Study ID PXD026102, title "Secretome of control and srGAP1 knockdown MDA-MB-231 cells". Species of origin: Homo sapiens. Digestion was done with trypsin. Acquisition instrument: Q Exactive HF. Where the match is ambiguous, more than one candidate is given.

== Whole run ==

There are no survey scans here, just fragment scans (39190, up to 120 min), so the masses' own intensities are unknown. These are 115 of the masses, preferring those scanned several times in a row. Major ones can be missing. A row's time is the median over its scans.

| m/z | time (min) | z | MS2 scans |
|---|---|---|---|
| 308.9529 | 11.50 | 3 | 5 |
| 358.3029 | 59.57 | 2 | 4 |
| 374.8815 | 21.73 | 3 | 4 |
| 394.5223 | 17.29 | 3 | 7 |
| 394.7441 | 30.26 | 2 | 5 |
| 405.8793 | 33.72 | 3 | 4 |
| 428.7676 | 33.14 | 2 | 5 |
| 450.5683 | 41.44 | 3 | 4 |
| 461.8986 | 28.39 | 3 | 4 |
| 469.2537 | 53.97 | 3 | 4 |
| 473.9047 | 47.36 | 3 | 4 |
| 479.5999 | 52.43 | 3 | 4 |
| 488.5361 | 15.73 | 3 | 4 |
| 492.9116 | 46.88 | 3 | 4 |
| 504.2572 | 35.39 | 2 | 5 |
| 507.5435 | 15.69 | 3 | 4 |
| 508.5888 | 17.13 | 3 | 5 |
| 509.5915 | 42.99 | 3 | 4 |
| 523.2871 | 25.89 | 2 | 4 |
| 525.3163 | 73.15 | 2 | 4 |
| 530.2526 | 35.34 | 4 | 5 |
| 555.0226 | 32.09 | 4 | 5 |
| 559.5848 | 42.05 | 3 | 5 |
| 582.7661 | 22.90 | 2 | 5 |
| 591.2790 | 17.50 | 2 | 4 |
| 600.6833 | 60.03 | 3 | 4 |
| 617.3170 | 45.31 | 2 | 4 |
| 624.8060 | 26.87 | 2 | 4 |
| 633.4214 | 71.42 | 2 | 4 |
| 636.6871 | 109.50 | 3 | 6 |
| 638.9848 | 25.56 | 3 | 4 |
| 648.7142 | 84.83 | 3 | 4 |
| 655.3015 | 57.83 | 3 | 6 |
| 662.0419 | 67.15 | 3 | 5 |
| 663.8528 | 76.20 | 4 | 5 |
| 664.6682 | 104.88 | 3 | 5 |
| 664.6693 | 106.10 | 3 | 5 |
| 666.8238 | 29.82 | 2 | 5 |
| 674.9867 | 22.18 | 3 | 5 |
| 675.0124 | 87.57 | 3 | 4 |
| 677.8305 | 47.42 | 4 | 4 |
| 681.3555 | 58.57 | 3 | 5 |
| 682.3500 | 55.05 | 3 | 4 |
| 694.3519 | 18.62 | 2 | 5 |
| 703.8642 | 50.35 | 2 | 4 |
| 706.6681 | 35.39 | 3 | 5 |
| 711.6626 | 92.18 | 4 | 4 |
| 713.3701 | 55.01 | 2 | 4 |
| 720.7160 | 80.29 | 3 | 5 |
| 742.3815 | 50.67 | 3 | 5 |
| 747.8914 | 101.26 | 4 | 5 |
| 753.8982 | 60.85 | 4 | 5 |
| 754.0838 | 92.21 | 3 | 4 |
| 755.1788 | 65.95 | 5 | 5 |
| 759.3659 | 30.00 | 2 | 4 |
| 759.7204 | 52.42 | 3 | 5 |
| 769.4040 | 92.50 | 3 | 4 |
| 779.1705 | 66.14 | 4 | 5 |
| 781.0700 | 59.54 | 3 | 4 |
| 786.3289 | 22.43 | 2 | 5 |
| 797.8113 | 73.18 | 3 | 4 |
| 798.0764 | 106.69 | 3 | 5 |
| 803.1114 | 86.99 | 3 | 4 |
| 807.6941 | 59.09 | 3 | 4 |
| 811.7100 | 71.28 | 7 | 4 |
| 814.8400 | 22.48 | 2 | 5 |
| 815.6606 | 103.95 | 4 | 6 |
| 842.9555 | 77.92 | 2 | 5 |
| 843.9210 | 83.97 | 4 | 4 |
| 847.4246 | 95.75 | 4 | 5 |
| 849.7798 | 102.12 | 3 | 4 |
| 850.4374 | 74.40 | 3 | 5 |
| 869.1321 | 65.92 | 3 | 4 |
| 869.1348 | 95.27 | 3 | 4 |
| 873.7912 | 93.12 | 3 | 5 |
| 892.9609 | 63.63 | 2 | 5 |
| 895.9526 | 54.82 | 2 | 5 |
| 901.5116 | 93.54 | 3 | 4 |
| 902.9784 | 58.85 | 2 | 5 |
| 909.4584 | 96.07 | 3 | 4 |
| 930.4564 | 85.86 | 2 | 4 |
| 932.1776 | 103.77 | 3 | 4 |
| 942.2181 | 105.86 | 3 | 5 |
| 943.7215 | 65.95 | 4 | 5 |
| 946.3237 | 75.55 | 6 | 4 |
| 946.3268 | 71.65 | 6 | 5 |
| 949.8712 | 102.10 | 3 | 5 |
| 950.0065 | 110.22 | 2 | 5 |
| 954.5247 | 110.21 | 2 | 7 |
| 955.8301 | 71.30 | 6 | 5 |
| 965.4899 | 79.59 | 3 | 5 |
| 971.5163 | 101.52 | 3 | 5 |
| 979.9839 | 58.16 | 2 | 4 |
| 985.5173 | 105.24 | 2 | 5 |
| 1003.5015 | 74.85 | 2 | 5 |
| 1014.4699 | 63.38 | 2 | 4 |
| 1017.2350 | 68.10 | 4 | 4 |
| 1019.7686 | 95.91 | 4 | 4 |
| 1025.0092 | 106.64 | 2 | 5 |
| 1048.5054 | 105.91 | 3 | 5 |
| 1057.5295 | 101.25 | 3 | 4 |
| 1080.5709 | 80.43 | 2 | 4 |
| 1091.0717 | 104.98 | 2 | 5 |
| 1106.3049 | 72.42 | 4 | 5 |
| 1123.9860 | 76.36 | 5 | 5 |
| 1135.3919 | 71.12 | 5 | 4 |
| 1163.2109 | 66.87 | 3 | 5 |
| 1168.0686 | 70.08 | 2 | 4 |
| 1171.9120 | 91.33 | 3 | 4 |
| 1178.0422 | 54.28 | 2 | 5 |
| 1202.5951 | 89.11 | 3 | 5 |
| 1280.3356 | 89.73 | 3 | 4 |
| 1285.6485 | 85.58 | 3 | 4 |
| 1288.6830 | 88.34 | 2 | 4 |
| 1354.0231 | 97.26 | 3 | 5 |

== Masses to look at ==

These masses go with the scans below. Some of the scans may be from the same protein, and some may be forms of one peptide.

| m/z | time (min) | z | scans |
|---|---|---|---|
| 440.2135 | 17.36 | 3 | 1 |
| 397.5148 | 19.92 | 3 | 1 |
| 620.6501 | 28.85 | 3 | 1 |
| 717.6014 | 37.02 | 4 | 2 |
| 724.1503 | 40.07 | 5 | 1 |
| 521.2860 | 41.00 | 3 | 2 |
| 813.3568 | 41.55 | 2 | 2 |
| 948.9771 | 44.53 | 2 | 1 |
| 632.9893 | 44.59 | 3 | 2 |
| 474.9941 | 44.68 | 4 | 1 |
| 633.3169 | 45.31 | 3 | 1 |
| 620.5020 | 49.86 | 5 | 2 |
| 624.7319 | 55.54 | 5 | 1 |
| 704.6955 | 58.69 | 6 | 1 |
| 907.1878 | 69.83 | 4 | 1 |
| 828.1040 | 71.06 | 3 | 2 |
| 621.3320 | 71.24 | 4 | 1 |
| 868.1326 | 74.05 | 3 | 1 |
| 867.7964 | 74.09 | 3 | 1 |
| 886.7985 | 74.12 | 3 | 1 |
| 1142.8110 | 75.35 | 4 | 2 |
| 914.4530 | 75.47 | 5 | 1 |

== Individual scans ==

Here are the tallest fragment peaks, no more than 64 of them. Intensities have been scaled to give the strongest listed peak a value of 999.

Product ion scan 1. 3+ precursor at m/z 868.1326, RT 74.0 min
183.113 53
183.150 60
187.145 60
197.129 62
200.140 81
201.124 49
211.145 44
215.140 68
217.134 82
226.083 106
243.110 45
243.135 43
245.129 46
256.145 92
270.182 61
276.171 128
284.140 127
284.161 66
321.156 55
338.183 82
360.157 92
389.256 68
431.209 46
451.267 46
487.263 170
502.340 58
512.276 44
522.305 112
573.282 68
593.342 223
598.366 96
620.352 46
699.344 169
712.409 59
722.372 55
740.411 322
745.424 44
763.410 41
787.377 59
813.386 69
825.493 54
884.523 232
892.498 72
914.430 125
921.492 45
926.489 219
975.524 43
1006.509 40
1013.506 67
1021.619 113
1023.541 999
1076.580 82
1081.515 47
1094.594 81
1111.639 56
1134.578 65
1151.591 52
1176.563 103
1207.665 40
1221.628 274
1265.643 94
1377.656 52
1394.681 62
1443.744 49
Candidates:
* FKIIGGEFTTIENQPWFAAIYR isolated at M+1	probable, 90%
Source protein: Urokinase-type plasminogen activator (PLAU, P00749)
Peak annotations: y2 338.18, y3 451.27, y4 522.31, y5 593.34, y6 740.41, y7 926.49, y8 1023.54, y8^2 512.28, y9 1151.59, y10 1265.64, y11 1394.68, b2 276.17, b3 389.26, b4 502.34, b7 745.42, b8 892.50, b10 1094.59, b11 1207.67, y2-NH3 321.16, y8-NH3 1006.51, y9-NH3 1134.58, y11-NH3 1377.66, b6-H2O 598.37, b9-H2O 975.52, b10-H2O 1076.58, internal TI-CO 187.15, internal TI-H2O 197.13, internal TI 215.14, internal NQ 243.11, internal IE 243.14, internal PW-CO 256.15, internal PW 284.14, internal PWF 431.21, internal PWFAA 573.28

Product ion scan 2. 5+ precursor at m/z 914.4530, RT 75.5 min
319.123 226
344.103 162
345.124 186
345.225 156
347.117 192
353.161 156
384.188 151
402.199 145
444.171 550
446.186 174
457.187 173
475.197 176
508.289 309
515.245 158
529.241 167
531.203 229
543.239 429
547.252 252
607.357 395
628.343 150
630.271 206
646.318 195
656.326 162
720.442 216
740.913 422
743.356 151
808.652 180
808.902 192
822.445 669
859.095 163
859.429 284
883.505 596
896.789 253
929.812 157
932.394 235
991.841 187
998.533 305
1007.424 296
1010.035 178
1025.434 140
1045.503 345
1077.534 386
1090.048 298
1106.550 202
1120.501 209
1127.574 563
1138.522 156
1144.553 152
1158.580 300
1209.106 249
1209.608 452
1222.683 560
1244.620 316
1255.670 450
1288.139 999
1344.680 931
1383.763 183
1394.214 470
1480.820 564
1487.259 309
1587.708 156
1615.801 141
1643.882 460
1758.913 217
Candidates:
* GGSVTYVC[Carbamidomethyl]GGSLISPC[Carbamidomethyl]WVISATHC[Carbamidomethyl]FIDYPKKEDYIVYLGR	confident, 99%
Source protein: Urokinase-type plasminogen activator (PLAU, P00749)
Peak annotations: y3 345.23, y4 508.29, y5 607.36, y6 720.44, y7 883.51, y8 998.53, y9 1127.57, y10 1255.67, y10^2 628.34, y11 1383.76, y12 1480.82, y12^2 740.91, y13 1643.88, y13^2 822.45, y14 1758.91, y16^2 1010.04, y17^2 1090.05, y18^2 1158.58, y19^2 1209.11, y20^2 1244.62, y21^2 1288.14, y21^3 859.10, y22^2 1344.68, y22^3 896.79, y23^2 1394.21, y23^3 929.81, y24^2 1487.26, y24^3 991.84, y26^2 1615.80, y26^3 1077.53, y27^3 1106.55, b5 402.20, b11 1025.43, b12 1138.52, b5-H2O 384.19, b6-H2O 547.25, b7-H2O 646.32, b11-H2O 1007.42, b12-H2O 1120.50, internal C[Carbamidomethyl]W-CO 319.12, internal SPC[Carbamidomethyl] 345.12, internal C[Carbamidomethyl]W 347.12, internal PC[Carbamidomethyl]W 444.17, internal C[Carbamidomethyl]WV 446.19, internal SPC[Carbamidomethyl]W 531.20, internal PC[Carbamidomethyl]WV 543.24, internal PC[Carbamidomethyl]WVI 656.33, internal PC[Carbamidomethyl]WVIS 743.36, y21^3 isotope 859.43, y19^2 isotope 1209.61

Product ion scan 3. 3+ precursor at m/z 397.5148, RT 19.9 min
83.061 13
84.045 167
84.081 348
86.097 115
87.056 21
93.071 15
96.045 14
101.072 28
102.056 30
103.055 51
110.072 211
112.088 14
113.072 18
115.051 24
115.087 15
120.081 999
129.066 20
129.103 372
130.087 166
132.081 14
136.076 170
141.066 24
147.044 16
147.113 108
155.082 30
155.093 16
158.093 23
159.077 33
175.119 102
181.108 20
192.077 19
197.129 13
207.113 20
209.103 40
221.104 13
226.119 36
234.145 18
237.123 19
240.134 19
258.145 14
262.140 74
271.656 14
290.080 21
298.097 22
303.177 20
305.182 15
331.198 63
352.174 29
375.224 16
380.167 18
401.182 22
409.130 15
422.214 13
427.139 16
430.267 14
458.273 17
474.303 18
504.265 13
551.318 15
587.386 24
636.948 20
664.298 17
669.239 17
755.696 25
Candidates:
* FGGQHC[Carbamidomethyl]EIDK	confident, 99%
Source protein: Urokinase-type plasminogen activator (PLAU, P00749)
Peak annotations: y1 147.11, y2 262.14, y3 375.22, y4 504.27, y5 664.30, y6^2 401.18, y1-H2O 129.10, y1-NH3 130.09, internal GG-CO 87.06, internal GG 115.05, internal C[Carbamidomethyl]E 290.08, internal HC[Carbamidomethyl] 298.10, internal GGQH 380.17, internal HC[Carbamidomethyl]E-H2O 409.13, internal HC[Carbamidomethyl]E 427.14, immonium E-H2O 84.05, immonium K-NH3 84.08, immonium L/I 86.10, immonium Q 101.07, immonium E 102.06, immonium H 110.07, immonium F 120.08

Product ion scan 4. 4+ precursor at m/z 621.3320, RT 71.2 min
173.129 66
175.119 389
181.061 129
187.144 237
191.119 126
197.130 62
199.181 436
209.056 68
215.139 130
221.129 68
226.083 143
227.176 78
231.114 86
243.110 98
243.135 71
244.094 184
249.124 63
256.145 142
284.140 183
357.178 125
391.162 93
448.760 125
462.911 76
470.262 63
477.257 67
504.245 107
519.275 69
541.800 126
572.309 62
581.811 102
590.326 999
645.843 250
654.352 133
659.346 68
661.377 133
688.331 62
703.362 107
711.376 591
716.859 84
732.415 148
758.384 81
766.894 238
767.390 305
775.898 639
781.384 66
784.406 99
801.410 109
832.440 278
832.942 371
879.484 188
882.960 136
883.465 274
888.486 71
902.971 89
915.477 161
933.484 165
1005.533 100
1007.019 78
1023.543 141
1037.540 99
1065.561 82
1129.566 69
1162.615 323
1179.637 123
Candidates:
* IIGGEFTTIENQPWFAAIYRR	confident, 99%
Source protein: Urokinase-type plasminogen activator (PLAU, P00749)
Peak annotations: y1 175.12, y7^2 448.76, y8^2 541.80, y9 1179.64, y9^2 590.33, y10^2 654.35, y11^2 711.38, y12^2 775.90, y13^2 832.44, y14^2 882.96, y15^2 933.48, y16^2 1007.02, b2 227.18, b5 470.26, y3-NH3 477.26, y5-NH3 661.38, y6-NH3 732.42, y7-NH3 879.48, y8-NH3 1065.56, y9-NH3 1162.62, y9-NH3^2 581.81, y10-NH3^2 645.84, y12-H2O^2 766.89, y12-NH3^2 767.39, b8-H2O 801.41, a2 199.18, internal TI-CO 187.14, internal TI-H2O 197.13, internal TI 215.14, internal FT-CO 221.13, internal EN-H2O 226.08, internal FT-H2O 231.11, internal NQ 243.11, internal IE 243.14, internal EN 244.09, internal FT 249.12, internal PW-CO 256.15, internal PW 284.14, internal IEN 357.18, internal GGEF 391.16, y13^2 isotope 832.94, y14^2 isotope 883.47

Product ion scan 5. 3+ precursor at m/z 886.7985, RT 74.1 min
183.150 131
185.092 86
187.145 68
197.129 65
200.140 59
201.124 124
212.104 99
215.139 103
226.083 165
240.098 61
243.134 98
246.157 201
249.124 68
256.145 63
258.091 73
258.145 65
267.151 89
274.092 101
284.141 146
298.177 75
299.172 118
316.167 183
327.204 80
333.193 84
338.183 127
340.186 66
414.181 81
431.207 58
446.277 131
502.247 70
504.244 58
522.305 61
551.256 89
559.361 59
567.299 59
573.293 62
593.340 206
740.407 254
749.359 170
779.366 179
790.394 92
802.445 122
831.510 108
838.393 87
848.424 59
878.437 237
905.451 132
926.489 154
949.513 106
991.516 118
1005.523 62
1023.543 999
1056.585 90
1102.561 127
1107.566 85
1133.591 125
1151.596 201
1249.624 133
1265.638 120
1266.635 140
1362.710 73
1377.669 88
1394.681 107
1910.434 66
Candidates:
* [Carbamidomethyl]-FKIIGGEFTTIENQPWFAAIYR	likely, 70%
Source protein: Urokinase-type plasminogen activator (PLAU, P00749), if the peptide is right
Peak annotations: y2 338.18, y4 522.31, y5 593.34, y6 740.41, y7 926.49, y8 1023.54, y10 1265.64, y11 1394.68, b2 333.19, b3 446.28, b4 559.36, b7 802.45, b8 949.51, b10 1151.60, y11-NH3 1377.67, b2-NH3 316.17, b10-H2O 1133.59, b10-H2O^2 567.30, internal TI-CO 187.15, internal TI-H2O 197.13, internal TI 215.14, internal IE 243.13, internal FT 249.12, internal PW-CO 256.15, internal PW 284.14, internal PWF 431.21, internal PWFA 502.25, y10 isotope 1266.64

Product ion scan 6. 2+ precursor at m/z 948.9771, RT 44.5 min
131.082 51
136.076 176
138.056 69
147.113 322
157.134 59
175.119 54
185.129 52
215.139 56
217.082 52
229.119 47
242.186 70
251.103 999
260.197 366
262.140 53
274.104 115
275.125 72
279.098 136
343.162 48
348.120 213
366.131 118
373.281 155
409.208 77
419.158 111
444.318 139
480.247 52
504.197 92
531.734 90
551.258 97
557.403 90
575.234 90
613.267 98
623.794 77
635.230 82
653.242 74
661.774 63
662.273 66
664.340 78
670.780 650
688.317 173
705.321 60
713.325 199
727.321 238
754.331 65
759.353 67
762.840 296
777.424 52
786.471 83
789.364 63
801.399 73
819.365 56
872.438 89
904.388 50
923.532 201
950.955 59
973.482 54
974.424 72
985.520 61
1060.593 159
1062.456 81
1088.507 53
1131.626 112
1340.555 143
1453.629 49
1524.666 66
Candidates:
* DYSADTLAHHNDIALLK	confident, 99%
Source protein: Urokinase-type plasminogen activator (PLAU, P00749)
Peak annotations: y1 147.11, y2 260.20, y3 373.28, y4 444.32, y5 557.40, y7 786.47, y8 923.53, y9 1060.59, y10 1131.63, b2 279.10, b3 366.13, b6 653.24, b9 974.42, b11^2 613.27, b12 1340.56, b12^2 670.78, b13 1453.63, b13^2 727.32, b14 1524.67, b14^2 762.84, y2-H2O 242.19, b3-H2O 348.12, b4-H2O 419.16, b6-H2O 635.23, b12-H2O^2 661.77, b12-NH3^2 662.27, b14-NH3^2 754.33, a2 251.10, internal LA-CO 157.13, internal LA 185.13, internal TL 215.14, internal DT 217.08, internal DI 229.12, internal SAD 274.10, internal HH 275.13, internal NDI 343.16, internal HHND 504.20, immonium Y 136.08

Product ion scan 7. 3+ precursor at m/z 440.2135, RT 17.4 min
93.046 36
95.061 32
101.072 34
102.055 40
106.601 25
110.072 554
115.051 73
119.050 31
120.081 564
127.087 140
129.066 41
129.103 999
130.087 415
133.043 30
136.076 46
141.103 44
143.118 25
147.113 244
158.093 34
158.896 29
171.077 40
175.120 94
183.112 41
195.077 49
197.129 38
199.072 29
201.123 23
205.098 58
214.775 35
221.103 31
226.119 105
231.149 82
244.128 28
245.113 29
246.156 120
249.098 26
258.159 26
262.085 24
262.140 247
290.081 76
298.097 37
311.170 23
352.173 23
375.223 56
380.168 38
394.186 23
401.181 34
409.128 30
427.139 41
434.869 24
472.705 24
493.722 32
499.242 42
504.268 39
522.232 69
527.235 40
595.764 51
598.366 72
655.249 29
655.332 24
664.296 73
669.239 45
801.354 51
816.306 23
Compared with scan 3, the neutral mass is about 128.10 Da heavier. The peaks in common include that scan's y1, y2, y3, y4, y5 and y6^2.
Candidates:
* KFGGQHC[Carbamidomethyl]EIDK	confident, 99%
Source protein: Urokinase-type plasminogen activator (PLAU, P00749)
Peak annotations: y1 147.11, y2 262.14, y3 375.22, y4 504.27, y5 664.30, y6 801.35, y6^2 401.18, y8^2 493.72, y9^2 522.23, y10^2 595.76, b6 655.33, b8^2 472.71, y1-H2O 129.10, y1-NH3 130.09, y2-H2O 244.13, y2-NH3 245.11, b2-H2O 258.16, b3-H2O^2 158.09, internal GG 115.05, internal FG 205.10, internal C[Carbamidomethyl]E-CO 262.09, internal C[Carbamidomethyl]E 290.08, internal HC[Carbamidomethyl] 298.10, internal GGQH 380.17, internal HC[Carbamidomethyl]E-H2O 409.13, internal HC[Carbamidomethyl]E 427.14, immonium Q 101.07, immonium E 102.06, immonium H 110.07, immonium F 120.08, immonium C(cam) 133.04

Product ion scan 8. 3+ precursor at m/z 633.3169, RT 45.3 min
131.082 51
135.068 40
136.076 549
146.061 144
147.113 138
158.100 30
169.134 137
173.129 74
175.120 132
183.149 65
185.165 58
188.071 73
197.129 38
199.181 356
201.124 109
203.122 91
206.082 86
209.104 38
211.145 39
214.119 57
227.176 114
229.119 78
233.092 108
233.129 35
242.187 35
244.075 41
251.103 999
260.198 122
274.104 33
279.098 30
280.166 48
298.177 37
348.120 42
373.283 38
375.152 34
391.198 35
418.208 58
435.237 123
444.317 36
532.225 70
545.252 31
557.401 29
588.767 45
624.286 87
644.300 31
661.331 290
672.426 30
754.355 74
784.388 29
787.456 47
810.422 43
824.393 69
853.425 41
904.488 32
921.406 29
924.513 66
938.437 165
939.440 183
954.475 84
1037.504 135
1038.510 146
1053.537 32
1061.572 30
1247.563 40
Compared with scan 6, this peptide measures about 0.99 Da heavier. Recurring here: scan 6's b2, y1, y2, y3, y4 and y5. Shifted by that mass: scan 6's y7 to 787.46, y8 to 924.51, y9 to 1061.57.
Candidates:
* DYSADTLAHHN[Deamidated]DIALLK	confident, 99%
Source protein: Urokinase-type plasminogen activator (PLAU, P00749)
Peak annotations: y1 147.11, y2 260.20, y3 373.28, y4 444.32, y5 557.40, y6 672.43, y7 787.46, y8 924.51, y9 1061.57, y15^2 810.42, b2 279.10, y2-H2O 242.19, b3-H2O 348.12, a2 251.10, internal SAD 274.10, internal SADT 375.15, immonium Y 136.08

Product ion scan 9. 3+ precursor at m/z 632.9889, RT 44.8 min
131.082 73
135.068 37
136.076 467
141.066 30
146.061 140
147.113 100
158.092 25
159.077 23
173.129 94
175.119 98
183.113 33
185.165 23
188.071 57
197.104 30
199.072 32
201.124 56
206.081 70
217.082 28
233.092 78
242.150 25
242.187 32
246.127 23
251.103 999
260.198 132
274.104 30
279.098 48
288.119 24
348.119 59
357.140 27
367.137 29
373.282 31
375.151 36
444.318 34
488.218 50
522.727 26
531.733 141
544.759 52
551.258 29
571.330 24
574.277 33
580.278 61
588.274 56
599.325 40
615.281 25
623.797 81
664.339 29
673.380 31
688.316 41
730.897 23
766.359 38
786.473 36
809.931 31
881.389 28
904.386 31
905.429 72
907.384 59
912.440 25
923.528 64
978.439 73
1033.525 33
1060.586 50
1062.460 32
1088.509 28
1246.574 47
The same neutral mass as scan 6, in a different charge state and at about the same time. Recurring here: scan 6's b2, y1, y2, y3, y4, y7, y8 and y9.
Candidates:
* DYSADTLAHHNDIALLK	confident, 99%
Source protein: Urokinase-type plasminogen activator (PLAU, P00749)
Peak annotations: y1 147.11, y2 260.20, y3 373.28, y4 444.32, y7 786.47, y8 923.53, y9 1060.59, y12^2 673.38, y13^2 730.90, y15^2 809.93, b2 279.10, y2-H2O 242.19, b3-H2O 348.12, a2 251.10, internal SA-CO 131.08, internal SA-H2O 141.07, internal SA 159.08, internal DT-H2O 199.07, internal DT 217.08, internal SAD 274.10, internal ADT 288.12, internal HND 367.14, internal SADT 375.15, immonium Y 136.08

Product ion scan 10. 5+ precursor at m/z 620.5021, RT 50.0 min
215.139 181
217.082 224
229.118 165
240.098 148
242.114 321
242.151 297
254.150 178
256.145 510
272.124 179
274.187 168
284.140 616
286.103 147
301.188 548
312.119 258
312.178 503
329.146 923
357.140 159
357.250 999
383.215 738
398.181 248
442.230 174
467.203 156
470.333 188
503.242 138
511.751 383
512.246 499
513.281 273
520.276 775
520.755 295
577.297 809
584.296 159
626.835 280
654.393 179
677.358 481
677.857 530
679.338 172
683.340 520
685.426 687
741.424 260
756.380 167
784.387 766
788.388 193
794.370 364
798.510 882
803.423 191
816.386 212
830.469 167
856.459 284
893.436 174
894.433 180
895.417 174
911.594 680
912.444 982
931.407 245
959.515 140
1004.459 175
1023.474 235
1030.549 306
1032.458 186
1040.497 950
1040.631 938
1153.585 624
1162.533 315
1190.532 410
Candidates:
* ASTDTMGRPC[Carbamidomethyl]LPWNSATVLQQTYHAHR	probable, 90%
Source protein: Urokinase-type plasminogen activator (PLAU, P00749)
Peak annotations: y2 312.18, y3 383.22, y4 520.28, y5 683.34, y6 784.39, y7 912.44, y8 1040.50, y8^2 520.76, y9 1153.59, y9^2 577.30, y10^2 626.84, y11^2 677.36, b11 1190.53, y4-NH3 503.24, y7-H2O 894.43, y7-NH3 895.42, y8-NH3 1023.47, y8-H2O^2 511.75, y8-NH3^2 512.25, b3-H2O 242.11, b4-H2O 357.14, a11 1162.53, internal TD 217.08, internal LQ 242.15, internal PW-CO 256.15, internal PW 284.14, internal PWN 398.18, y11^2 isotope 677.86

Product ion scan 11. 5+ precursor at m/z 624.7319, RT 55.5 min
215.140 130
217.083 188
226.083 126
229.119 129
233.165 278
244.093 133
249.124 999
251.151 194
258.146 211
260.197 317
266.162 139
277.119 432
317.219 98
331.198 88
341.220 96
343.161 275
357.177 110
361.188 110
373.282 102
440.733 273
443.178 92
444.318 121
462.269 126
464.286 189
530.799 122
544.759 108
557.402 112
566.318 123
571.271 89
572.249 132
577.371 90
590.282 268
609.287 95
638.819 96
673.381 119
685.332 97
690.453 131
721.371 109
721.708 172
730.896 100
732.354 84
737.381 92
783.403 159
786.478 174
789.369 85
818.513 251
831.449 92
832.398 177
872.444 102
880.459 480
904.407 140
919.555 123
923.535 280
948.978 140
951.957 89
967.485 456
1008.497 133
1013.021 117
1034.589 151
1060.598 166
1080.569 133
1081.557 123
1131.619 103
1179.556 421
Relative to scan 9, the neutral mass is about 1222.68 Da heavier. Shared peaks include scan 9's y2, y3, y4, y7, y8, y9, y12^2 and y13^2.
Candidates:
* FEVENLILHKDYSADTLAHHNDIALLK	confident, 99%
Source protein: Urokinase-type plasminogen activator (PLAU, P00749)
Peak annotations: y2 260.20, y3 373.28, y4 444.32, y5 557.40, y7 786.48, y8 923.54, y8^2 462.27, y9 1060.60, y9^2 530.80, y10 1131.62, y10^2 566.32, y12^2 673.38, y13^2 730.90, y17^2 948.98, y18^2 1013.02, y19^2 1081.56, y19^3 721.37, b2 277.12, b6 732.35, a2 249.12, internal NLI 341.22, internal VEN 343.16, internal ENL 357.18, y19^3 isotope 721.71

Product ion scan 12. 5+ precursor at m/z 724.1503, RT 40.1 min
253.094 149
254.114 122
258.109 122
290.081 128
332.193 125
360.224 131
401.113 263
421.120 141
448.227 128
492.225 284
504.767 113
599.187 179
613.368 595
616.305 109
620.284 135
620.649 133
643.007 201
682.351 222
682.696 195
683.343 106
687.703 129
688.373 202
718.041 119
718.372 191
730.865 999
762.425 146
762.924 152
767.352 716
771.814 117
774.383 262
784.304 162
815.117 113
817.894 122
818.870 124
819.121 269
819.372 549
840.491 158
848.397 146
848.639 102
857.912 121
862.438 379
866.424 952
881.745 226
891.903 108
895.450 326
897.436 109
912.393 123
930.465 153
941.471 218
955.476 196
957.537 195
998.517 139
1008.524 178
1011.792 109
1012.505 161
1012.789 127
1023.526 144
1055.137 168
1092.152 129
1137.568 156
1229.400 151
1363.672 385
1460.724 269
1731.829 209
Candidates:
* LLVQEC[Carbamidomethyl]MVHDC[Carbamidomethyl]ADGKKPSSPPEELKFQC[Carbamidomethyl]GQK isolated at M+1	confident, 98%
Source protein: Urokinase-type plasminogen activator (PLAU, P00749)
Peak annotations: y3 332.19, y4 492.23, y5 620.28, y6 767.35, y7 895.45, y7^2 448.23, y8 1008.52, y8^2 504.77, y9 1137.57, y11 1363.67, y12 1460.72, y12^2 730.87, y13^2 774.38, y14^2 817.89, y15 1731.83, y15^2 866.42, y16^2 930.47, y16^3 620.65, y18^3 682.35, y23^3 881.75, y26^3 1011.79, y15-NH3^2 857.91, b8-H2O 955.48, internal HD 253.09, internal QE 258.11, internal EC[Carbamidomethyl] 290.08, internal EC[Carbamidomethyl]M 421.12

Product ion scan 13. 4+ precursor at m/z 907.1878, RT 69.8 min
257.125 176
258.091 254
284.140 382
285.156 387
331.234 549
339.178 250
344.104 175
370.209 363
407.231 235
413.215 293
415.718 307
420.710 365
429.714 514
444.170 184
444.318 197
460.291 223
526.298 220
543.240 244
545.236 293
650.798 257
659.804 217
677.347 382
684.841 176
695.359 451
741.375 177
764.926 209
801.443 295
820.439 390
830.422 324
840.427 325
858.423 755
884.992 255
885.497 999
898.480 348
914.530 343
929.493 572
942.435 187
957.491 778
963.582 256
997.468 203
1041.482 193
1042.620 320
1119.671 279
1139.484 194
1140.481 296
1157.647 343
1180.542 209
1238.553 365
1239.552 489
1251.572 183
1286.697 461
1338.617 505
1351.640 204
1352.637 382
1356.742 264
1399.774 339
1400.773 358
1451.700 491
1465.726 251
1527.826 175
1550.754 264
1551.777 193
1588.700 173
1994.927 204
Candidates:
* HRGGSVTYVC[Carbamidomethyl]GGSLISPC[Carbamidomethyl]WVISATHC[Carbamidomethyl]FIDYPK isolated at M+1	probable, 90%
Source protein: Urokinase-type plasminogen activator (PLAU, P00749)
Peak annotations: y3 407.23, y7 942.44, y9 1180.54, y10 1251.57, y11 1338.62, y12 1451.70, y13 1550.75, y16^2 997.47, b7 695.36, b8 858.42, b8^2 429.71, b9 957.49, b13^2 659.80, b7-H2O 677.35, b7-H2O^2 339.18, b8-H2O 840.43, b8-H2O^2 420.71, b13-H2O^2 650.80, a8 830.42, a9 929.49, internal PC[Carbamidomethyl]W 444.17, internal PC[Carbamidomethyl]WV 543.24

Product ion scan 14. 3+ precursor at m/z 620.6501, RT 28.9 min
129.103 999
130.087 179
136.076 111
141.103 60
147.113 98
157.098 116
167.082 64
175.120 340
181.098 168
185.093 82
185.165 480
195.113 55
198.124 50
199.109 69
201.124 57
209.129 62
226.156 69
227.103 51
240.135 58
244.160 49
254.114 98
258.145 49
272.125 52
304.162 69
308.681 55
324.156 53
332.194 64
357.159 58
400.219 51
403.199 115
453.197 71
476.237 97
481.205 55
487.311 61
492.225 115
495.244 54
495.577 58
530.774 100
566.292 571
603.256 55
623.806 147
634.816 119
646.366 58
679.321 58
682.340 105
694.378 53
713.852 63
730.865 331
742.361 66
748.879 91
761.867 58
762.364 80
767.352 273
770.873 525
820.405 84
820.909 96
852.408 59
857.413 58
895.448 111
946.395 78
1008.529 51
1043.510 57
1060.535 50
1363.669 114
Candidates:
* KPSSPPEELKFQC[Carbamidomethyl]GQK	confident, 99%
Source protein: Urokinase-type plasminogen activator (PLAU, P00749)
Peak annotations: y1 147.11, y3 332.19, y4 492.23, y6 767.35, y7 895.45, y8 1008.53, y11 1363.67, y11^2 682.34, y12^2 730.87, b2 226.16, b3^2 157.10, b4 400.22, b8 852.41, b15^2 857.41, y1-H2O 129.10, y1-NH3 130.09, y2-NH3 258.15, y5-NH3 603.26, b2-NH3 209.13, b5-H2O^2 240.14, internal PSS-H2O 254.11, internal PSS 272.13, internal PPE 324.16, internal PPEE 453.20, internal PPEELK 694.38

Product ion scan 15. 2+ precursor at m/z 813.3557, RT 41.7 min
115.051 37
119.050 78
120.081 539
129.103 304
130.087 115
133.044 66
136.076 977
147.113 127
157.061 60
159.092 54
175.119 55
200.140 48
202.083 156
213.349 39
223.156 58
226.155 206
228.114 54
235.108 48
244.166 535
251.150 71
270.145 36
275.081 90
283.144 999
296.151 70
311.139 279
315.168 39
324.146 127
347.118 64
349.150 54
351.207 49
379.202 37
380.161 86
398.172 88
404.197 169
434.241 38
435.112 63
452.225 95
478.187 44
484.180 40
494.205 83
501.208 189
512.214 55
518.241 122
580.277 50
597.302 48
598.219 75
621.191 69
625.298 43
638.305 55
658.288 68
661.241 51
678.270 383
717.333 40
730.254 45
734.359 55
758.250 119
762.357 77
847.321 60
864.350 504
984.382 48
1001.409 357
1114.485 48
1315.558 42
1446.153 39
Candidates:
* YFSNIHWC[Carbamidomethyl]NC[Carbamidomethyl]PK	confident, 99%
Source protein: Urokinase-type plasminogen activator (PLAU, P00749)
Peak annotations: y1 147.11, y2 244.17, y3 404.20, y4 518.24, y5 678.27, y6 864.35, y7 1001.41, y7^2 501.21, y8 1114.49, y10 1315.56, y10^2 658.29, b2 311.14, b3 398.17, b4 512.21, b5 625.30, b6 762.36, y1-H2O 129.10, y1-NH3 130.09, y2-H2O 226.16, y5-NH3 661.24, y6-NH3 847.32, y7-NH3 984.38, b3-H2O 380.16, b4-H2O 494.21, a2 283.14, a5 597.30, a6 734.36, internal SN 202.08, internal IH-CO 223.16, internal FS 235.11, internal IH 251.15, internal C[Carbamidomethyl]N 275.08, internal HW-CO 296.15, internal SNI 315.17, internal HW 324.15, internal WC[Carbamidomethyl] 347.12, internal FSN 349.15, internal C[Carbamidomethyl]NC[Carbamidomethyl] 435.11, internal SNIH 452.23, internal HWC[Carbamidomethyl] 484.18, internal HWC[Carbamidomethyl]N 598.22, internal WC[Carbamidomethyl]NC[Carbamidomethyl] 621.19, immonium F 120.08, immonium C(cam) 133.04, immonium Y 136.08, immonium W 159.09

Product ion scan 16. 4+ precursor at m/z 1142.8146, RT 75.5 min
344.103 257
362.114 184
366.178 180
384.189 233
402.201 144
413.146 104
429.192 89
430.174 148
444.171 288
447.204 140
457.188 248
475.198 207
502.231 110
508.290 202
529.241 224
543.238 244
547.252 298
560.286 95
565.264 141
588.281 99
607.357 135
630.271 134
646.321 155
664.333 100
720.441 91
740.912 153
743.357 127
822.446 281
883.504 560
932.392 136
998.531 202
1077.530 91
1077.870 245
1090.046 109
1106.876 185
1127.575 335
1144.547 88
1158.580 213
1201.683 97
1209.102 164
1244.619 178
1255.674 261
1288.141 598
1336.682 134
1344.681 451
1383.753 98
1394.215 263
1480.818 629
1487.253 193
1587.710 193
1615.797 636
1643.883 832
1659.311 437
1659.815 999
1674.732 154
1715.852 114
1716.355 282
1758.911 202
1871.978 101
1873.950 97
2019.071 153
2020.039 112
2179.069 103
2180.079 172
Same neutral mass as scan 2, at another charge and at about the same time. Recurring here: that scan's y19^2, y20^2, y21^2, y22^2, y23^2, y24^2, y26^2 and y26^3.
Candidates:
* GGSVTYVC[Carbamidomethyl]GGSLISPC[Carbamidomethyl]WVISATHC[Carbamidomethyl]FIDYPKKEDYIVYLGR	confident, 99%
Source protein: Urokinase-type plasminogen activator (PLAU, P00749)
Peak annotations: y4 508.29, y5 607.36, y6 720.44, y7 883.50, y8 998.53, y9 1127.58, y10 1255.67, y12 1480.82, y12^2 740.91, y13 1643.88, y13^2 822.45, y14 1758.91, y15 1871.98, y16 2019.07, y17^2 1090.05, y18^2 1158.58, y19^2 1209.10, y20^2 1244.62, y21^2 1288.14, y22^2 1344.68, y23^2 1394.22, y24^2 1487.25, y26^2 1615.80, y26^3 1077.53, y27^2 1659.31, y28^2 1715.85, b5 402.20, b6 565.26, b7 664.33, b5-H2O 384.19, b6-H2O 547.25, b7-H2O 646.32, internal C[Carbamidomethyl]GGS 362.11, internal PC[Carbamidomethyl]W 444.17, internal PC[Carbamidomethyl]WV 543.24, internal PC[Carbamidomethyl]WVIS 743.36, y26^3 isotope 1077.87, y27^2 isotope 1659.82, y28^2 isotope 1716.36

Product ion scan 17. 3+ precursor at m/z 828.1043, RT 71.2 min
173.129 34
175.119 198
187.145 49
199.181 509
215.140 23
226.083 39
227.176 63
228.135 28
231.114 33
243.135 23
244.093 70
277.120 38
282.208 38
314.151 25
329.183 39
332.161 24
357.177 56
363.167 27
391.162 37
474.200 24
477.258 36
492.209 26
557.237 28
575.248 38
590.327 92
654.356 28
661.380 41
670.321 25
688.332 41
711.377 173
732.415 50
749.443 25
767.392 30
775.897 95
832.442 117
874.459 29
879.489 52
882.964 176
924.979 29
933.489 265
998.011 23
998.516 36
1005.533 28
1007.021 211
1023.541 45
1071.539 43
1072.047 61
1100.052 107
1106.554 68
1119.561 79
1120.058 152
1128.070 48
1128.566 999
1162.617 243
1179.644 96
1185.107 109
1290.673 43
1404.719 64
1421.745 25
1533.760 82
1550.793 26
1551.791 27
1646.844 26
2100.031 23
The same neutral mass as scan 4, in a different charge state and at about the same time. The peaks in common include scan 4's y9^2, y10^2, y11^2, y12^2, y13^2, y14^2, y15^2 and y16^2.
Candidates:
* IIGGEFTTIENQPWFAAIYRR	confident, 99%
Source protein: Urokinase-type plasminogen activator (PLAU, P00749)
Peak annotations: y1 175.12, y6 749.44, y9 1179.64, y9^2 590.33, y10^2 654.36, y11 1421.75, y11^2 711.38, y12 1550.79, y12^2 775.90, y13^2 832.44, y14^2 882.96, y15^2 933.49, y16^2 1007.02, y17^2 1071.54, y18^2 1100.05, y19^2 1128.57, y20^2 1185.11, b2 227.18, y3-NH3 477.26, y5-NH3 661.38, y6-NH3 732.42, y7-NH3 879.49, y9-NH3 1162.62, y10-NH3 1290.67, y11-NH3 1404.72, y12-NH3 1533.76, y12-NH3^2 767.39, y13-NH3 1646.84, y14-NH3^2 874.46, y15-NH3^2 924.98, y16-H2O^2 998.01, y16-NH3^2 998.52, y19-H2O^2 1119.56, y19-NH3^2 1120.06, a2 199.18, internal TI-CO 187.15, internal TI 215.14, internal EN-H2O 226.08, internal IGG 228.14, internal IE 243.14, internal EN 244.09, internal EF 277.12, internal IEN 357.18, internal GGEF 391.16, y17^2 isotope 1072.05, y12 isotope 1551.79

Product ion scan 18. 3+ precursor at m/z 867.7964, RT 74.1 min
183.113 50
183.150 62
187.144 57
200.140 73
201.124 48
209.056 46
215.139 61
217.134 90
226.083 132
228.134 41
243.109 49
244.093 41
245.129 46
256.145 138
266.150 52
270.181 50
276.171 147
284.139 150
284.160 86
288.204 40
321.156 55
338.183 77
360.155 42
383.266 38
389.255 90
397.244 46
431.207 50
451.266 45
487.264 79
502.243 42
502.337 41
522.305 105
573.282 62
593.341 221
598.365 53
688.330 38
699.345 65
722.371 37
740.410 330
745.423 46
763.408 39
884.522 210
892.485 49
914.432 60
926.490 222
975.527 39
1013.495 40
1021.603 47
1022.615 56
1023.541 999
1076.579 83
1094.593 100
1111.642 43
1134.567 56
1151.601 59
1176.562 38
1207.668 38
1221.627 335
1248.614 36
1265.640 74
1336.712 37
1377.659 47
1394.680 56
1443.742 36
Candidates:
* FKIIGGEFTTIENQPWFAAIYR	probable, 90%
Source protein: Urokinase-type plasminogen activator (PLAU, P00749)
Peak annotations: y2 338.18, y3 451.27, y4 522.31, y5 593.34, y6 740.41, y7 926.49, y8 1023.54, y9 1151.60, y10 1265.64, y11 1394.68, b2 276.17, b3 389.26, b4 502.34, b7 745.42, b8 892.49, b10 1094.59, b11 1207.67, b12 1336.71, y2-NH3 321.16, y9-NH3 1134.57, y10-NH3 1248.61, y11-NH3 1377.66, y17-NH3^2 1013.50, b6-H2O 598.37, b9-H2O 975.53, b10-H2O 1076.58, internal TI-CO 187.14, internal TI 215.14, internal EN-H2O 226.08, internal IGG 228.13, internal NQ 243.11, internal EN 244.09, internal PW-CO 256.15, internal PW 284.14, internal PWF 431.21, internal PWFA 502.24, internal PWFAA 573.28
Likely interfering peptide: FFKPAMPFDLMVYVTNPDGSPAR (3+, m/z 867.43): y5 487.26, y7 699.35, b6 722.37, y9 914.43, y11 1176.56

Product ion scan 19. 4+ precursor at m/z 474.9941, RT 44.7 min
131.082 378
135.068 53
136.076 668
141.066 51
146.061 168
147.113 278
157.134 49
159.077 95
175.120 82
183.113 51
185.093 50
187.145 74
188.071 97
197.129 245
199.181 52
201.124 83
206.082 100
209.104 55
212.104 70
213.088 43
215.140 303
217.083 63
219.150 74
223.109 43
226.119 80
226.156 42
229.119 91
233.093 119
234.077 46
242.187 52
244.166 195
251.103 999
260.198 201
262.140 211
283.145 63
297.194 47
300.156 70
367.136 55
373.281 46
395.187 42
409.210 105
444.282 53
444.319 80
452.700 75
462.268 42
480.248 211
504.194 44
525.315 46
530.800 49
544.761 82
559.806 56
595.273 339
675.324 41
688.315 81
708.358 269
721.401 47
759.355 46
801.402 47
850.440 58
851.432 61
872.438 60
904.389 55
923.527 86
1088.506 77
Same neutral mass as scan 9, at another charge and at about the same time. Recurring here: that scan's y1, y2, y3, y4 and y8.
Candidates:
* DYSADTLAHHNDIALLK	probable, 90%
Source protein: Urokinase-type plasminogen activator (PLAU, P00749)
Peak annotations: y1 147.11, y2 260.20, y3 373.28, y3^2 187.15, y4 444.32, y8 923.53, y8^2 462.27, y9^2 530.80, y2-H2O 242.19, a2 251.10, internal DIA 300.16, internal HND 367.14, internal HHND 504.19, immonium Y 136.08

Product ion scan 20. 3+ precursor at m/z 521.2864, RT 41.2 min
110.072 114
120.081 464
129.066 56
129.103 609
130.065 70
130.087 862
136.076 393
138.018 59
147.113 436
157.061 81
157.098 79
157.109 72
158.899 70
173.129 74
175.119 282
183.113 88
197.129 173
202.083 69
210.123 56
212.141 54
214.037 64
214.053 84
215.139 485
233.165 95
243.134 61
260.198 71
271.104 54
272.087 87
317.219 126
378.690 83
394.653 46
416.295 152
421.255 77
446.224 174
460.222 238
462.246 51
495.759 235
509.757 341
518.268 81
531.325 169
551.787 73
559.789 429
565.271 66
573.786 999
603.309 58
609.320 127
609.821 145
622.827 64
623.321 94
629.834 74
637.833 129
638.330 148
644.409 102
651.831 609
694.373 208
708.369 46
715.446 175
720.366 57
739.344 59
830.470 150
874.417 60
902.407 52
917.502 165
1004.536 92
Candidates:
* RRPWC[Carbamidomethyl]YVQVGLK	confident, 99%
Source protein: Urokinase-type plasminogen activator (PLAU, P00749)
Peak annotations: y1 147.11, y2 260.20, y3 317.22, b2^2 157.11, b5^2 378.69, b6^2 460.22, b7^2 509.76, b8^2 573.79, b9^2 623.32, b10^2 651.83, b11^2 708.37, y1-H2O 129.10, y1-NH3 130.09, b5-NH3 739.34, b6-NH3 902.41, b8-NH3^2 565.27, internal VG 157.10, immonium Y 136.08

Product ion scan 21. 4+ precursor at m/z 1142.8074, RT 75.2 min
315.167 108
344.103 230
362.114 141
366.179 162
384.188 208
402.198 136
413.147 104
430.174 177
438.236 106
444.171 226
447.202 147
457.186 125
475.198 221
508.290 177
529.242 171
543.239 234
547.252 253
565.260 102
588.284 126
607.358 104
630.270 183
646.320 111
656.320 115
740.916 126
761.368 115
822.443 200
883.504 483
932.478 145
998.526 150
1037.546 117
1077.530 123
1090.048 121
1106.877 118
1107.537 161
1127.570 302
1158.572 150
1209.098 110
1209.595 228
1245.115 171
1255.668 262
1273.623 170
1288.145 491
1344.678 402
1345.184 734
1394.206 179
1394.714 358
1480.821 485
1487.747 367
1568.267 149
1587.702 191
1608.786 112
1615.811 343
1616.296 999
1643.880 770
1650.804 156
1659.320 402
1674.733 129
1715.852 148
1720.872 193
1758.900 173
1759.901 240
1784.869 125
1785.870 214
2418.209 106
The same neutral mass as scan 2, in a different charge state and at about the same time. Recurring here: that scan's y17^2, y18^2, y19^2, y21^2, y22^2, y23^2, y26^2 and y26^3.
Candidates:
* GGSVTYVC[Carbamidomethyl]GGSLISPC[Carbamidomethyl]WVISATHC[Carbamidomethyl]FIDYPKKEDYIVYLGR	confident, 99%
Source protein: Urokinase-type plasminogen activator (PLAU, P00749)
Peak annotations: y4 508.29, y5 607.36, y7 883.50, y8 998.53, y9 1127.57, y10 1255.67, y12 1480.82, y12^2 740.92, y13 1643.88, y13^2 822.44, y14 1758.90, y17^2 1090.05, y18^2 1158.57, y19^2 1209.10, y21^2 1288.15, y22^2 1344.68, y23^2 1394.21, y26^2 1615.81, y26^3 1077.53, y27^2 1659.32, y28^2 1715.85, b5 402.20, b6 565.26, b32^2 1785.87, y27-NH3^2 1650.80, b5-H2O 384.19, b6-H2O 547.25, b7-H2O 646.32, internal GGSL 315.17, internal C[Carbamidomethyl]GGS 362.11, internal PC[Carbamidomethyl]W 444.17, internal PC[Carbamidomethyl]WV 543.24, internal PC[Carbamidomethyl]WVI 656.32, y19^2 isotope 1209.60, y22^2 isotope 1345.18, y23^2 isotope 1394.71, y14 isotope 1759.90

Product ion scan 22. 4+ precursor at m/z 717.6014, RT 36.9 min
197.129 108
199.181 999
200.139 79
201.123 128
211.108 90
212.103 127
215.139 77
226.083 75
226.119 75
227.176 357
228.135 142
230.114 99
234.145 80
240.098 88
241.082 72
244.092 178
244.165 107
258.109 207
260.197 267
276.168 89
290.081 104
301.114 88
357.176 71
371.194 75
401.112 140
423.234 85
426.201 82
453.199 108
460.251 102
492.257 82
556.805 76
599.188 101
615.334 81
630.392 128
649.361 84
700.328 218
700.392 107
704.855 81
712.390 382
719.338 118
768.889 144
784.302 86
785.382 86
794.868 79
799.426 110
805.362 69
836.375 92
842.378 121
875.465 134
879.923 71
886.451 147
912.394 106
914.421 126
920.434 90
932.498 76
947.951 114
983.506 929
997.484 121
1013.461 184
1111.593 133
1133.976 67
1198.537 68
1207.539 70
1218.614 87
Candidates:
* LLVQEC[Carbamidomethyl]MVHDC[Carbamidomethyl]ADGKKPSSPPEELK	probable, 90%
Source protein: Urokinase-type plasminogen activator (PLAU, P00749)
Peak annotations: y2 260.20, y5 615.33, y6 712.39, y7 799.43, y8 886.45, y9 983.51, y9^2 492.26, y10 1111.59, y17^2 947.95, y18^2 997.48, y21^2 1207.54, y21^3 805.36, b2 227.18, b19^3 719.34, y21-H2O^2 1198.54, a2 199.18, internal VQ-CO 200.14, internal VQ 228.14, internal QE-CO 230.11, internal QE-H2O 240.10, internal ADG 244.09, internal QE 258.11, internal EC[Carbamidomethyl] 290.08, internal VQE 357.18, internal PPEE 453.20

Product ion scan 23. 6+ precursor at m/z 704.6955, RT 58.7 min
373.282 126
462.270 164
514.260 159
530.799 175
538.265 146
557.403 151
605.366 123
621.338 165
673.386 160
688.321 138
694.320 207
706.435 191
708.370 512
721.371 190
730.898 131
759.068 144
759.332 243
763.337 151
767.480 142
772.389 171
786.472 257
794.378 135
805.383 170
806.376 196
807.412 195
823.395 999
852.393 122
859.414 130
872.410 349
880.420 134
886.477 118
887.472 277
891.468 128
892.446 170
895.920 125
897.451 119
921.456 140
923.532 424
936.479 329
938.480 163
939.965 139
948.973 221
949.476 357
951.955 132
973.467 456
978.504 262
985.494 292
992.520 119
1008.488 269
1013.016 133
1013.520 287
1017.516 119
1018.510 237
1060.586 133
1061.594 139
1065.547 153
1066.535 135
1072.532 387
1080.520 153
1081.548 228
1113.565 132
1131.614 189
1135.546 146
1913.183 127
Candidates:
* LNSNTQGEMKFEVENLILHKDYSADTLAHHNDIALLK isolated at M+1	possible, 50%
* LN[Deamidated]SNTQGEMKFEVENLILHKDYSADTLAHHNDIALLK	unlikely, 10%
* LNSNTQGEMKFEVEN[Deamidated]LILHKDYSADTLAHHNDIALLK	unlikely, 10%
* LNSN[Deamidated]TQGEMKFEVENLILHKDYSADTLAHHNDIALLK	unlikely, 10%
Deamidation and a 13C precursor both add about 1 Da.
Source protein: Urokinase-type plasminogen activator (PLAU, P00749)
Peak annotations (top candidate): y3 373.28, y5 557.40, y7 786.47, y8 923.53, y8^2 462.27, y9 1060.59, y9^2 530.80, y10 1131.61, y12^2 673.39, y13^2 730.90, y16^2 891.47, y17^2 948.97, y18^2 1013.02, y19^2 1081.55, y19^3 721.37, y20^3 759.07, b24^3 921.46, y17-H2O^2 939.97, b15-H2O^2 852.39, y17^2 isotope 949.48, y18^2 isotope 1013.52, y9 isotope 1061.59

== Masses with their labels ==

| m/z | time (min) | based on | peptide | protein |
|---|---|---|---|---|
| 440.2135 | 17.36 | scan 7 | KFGGQHC[Carbamidomethyl]EIDK | PLAU |
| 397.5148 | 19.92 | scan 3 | FGGQHC[Carbamidomethyl]EIDK | PLAU |
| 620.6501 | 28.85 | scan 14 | KPSSPPEELKFQC[Carbamidomethyl]GQK | PLAU |
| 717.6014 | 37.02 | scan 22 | LLVQEC[Carbamidomethyl]MVHDC[Carbamidomethyl]ADGKKPSSPPEELK | PLAU |
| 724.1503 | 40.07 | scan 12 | LLVQEC[Carbamidomethyl]MVHDC[Carbamidomethyl]ADGKKPSSPPEELKFQC[Carbamidomethyl]GQK isolated at M+1 | PLAU |
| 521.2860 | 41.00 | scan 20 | RRPWC[Carbamidomethyl]YVQVGLK | PLAU |
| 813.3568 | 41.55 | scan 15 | YFSNIHWC[Carbamidomethyl]NC[Carbamidomethyl]PK | PLAU |
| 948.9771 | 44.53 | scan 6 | DYSADTLAHHNDIALLK | PLAU |
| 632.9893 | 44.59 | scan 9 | DYSADTLAHHNDIALLK | PLAU |
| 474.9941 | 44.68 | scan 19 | DYSADTLAHHNDIALLK | PLAU |
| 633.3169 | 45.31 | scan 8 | DYSADTLAHHN[Deamidated]DIALLK | PLAU |
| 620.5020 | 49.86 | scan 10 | ASTDTMGRPC[Carbamidomethyl]LPWNSATVLQQTYHAHR | PLAU |
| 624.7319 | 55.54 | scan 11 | FEVENLILHKDYSADTLAHHNDIALLK | PLAU |
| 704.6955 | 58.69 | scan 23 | LNSNTQGEMKFEVENLILHKDYSADTLAHHNDIALLK isolated at M+1 (uncertain) | PLAU |
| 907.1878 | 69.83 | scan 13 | HRGGSVTYVC[Carbamidomethyl]GGSLISPC[Carbamidomethyl]WVISATHC[Carbamidomethyl]FIDYPK isolated at M+1 | PLAU |
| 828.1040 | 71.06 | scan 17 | IIGGEFTTIENQPWFAAIYRR | PLAU |
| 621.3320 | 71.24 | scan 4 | IIGGEFTTIENQPWFAAIYRR | PLAU |
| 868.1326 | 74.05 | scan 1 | FKIIGGEFTTIENQPWFAAIYR isolated at M+1 | PLAU |
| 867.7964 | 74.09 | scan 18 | FKIIGGEFTTIENQPWFAAIYR | PLAU |
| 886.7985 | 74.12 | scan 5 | [Carbamidomethyl]-FKIIGGEFTTIENQPWFAAIYR (uncertain) | PLAU, if the peptide is right |
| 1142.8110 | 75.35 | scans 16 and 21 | GGSVTYVC[Carbamidomethyl]GGSLISPC[Carbamidomethyl]WVISATHC[Carbamidomethyl]FIDYPKKEDYIVYLGR | PLAU |
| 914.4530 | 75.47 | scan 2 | GGSVTYVC[Carbamidomethyl]GGSLISPC[Carbamidomethyl]WVISATHC[Carbamidomethyl]FIDYPKKEDYIVYLGR | PLAU |

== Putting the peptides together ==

- Scans 1, 2, 3, 4, 6, 7, 8, 9, 10, 11, 12, 13, 14, 15, 16, 17, 18, 19, 20, 21, 22 and 23: 15 peptides of Urokinase-type plasminogen activator (PLAU, P00749). These scans cover residues 44-66, 82-108, 129-171, 177-241 and 244-280 of its 431 residues. Scan 5 may belong here too.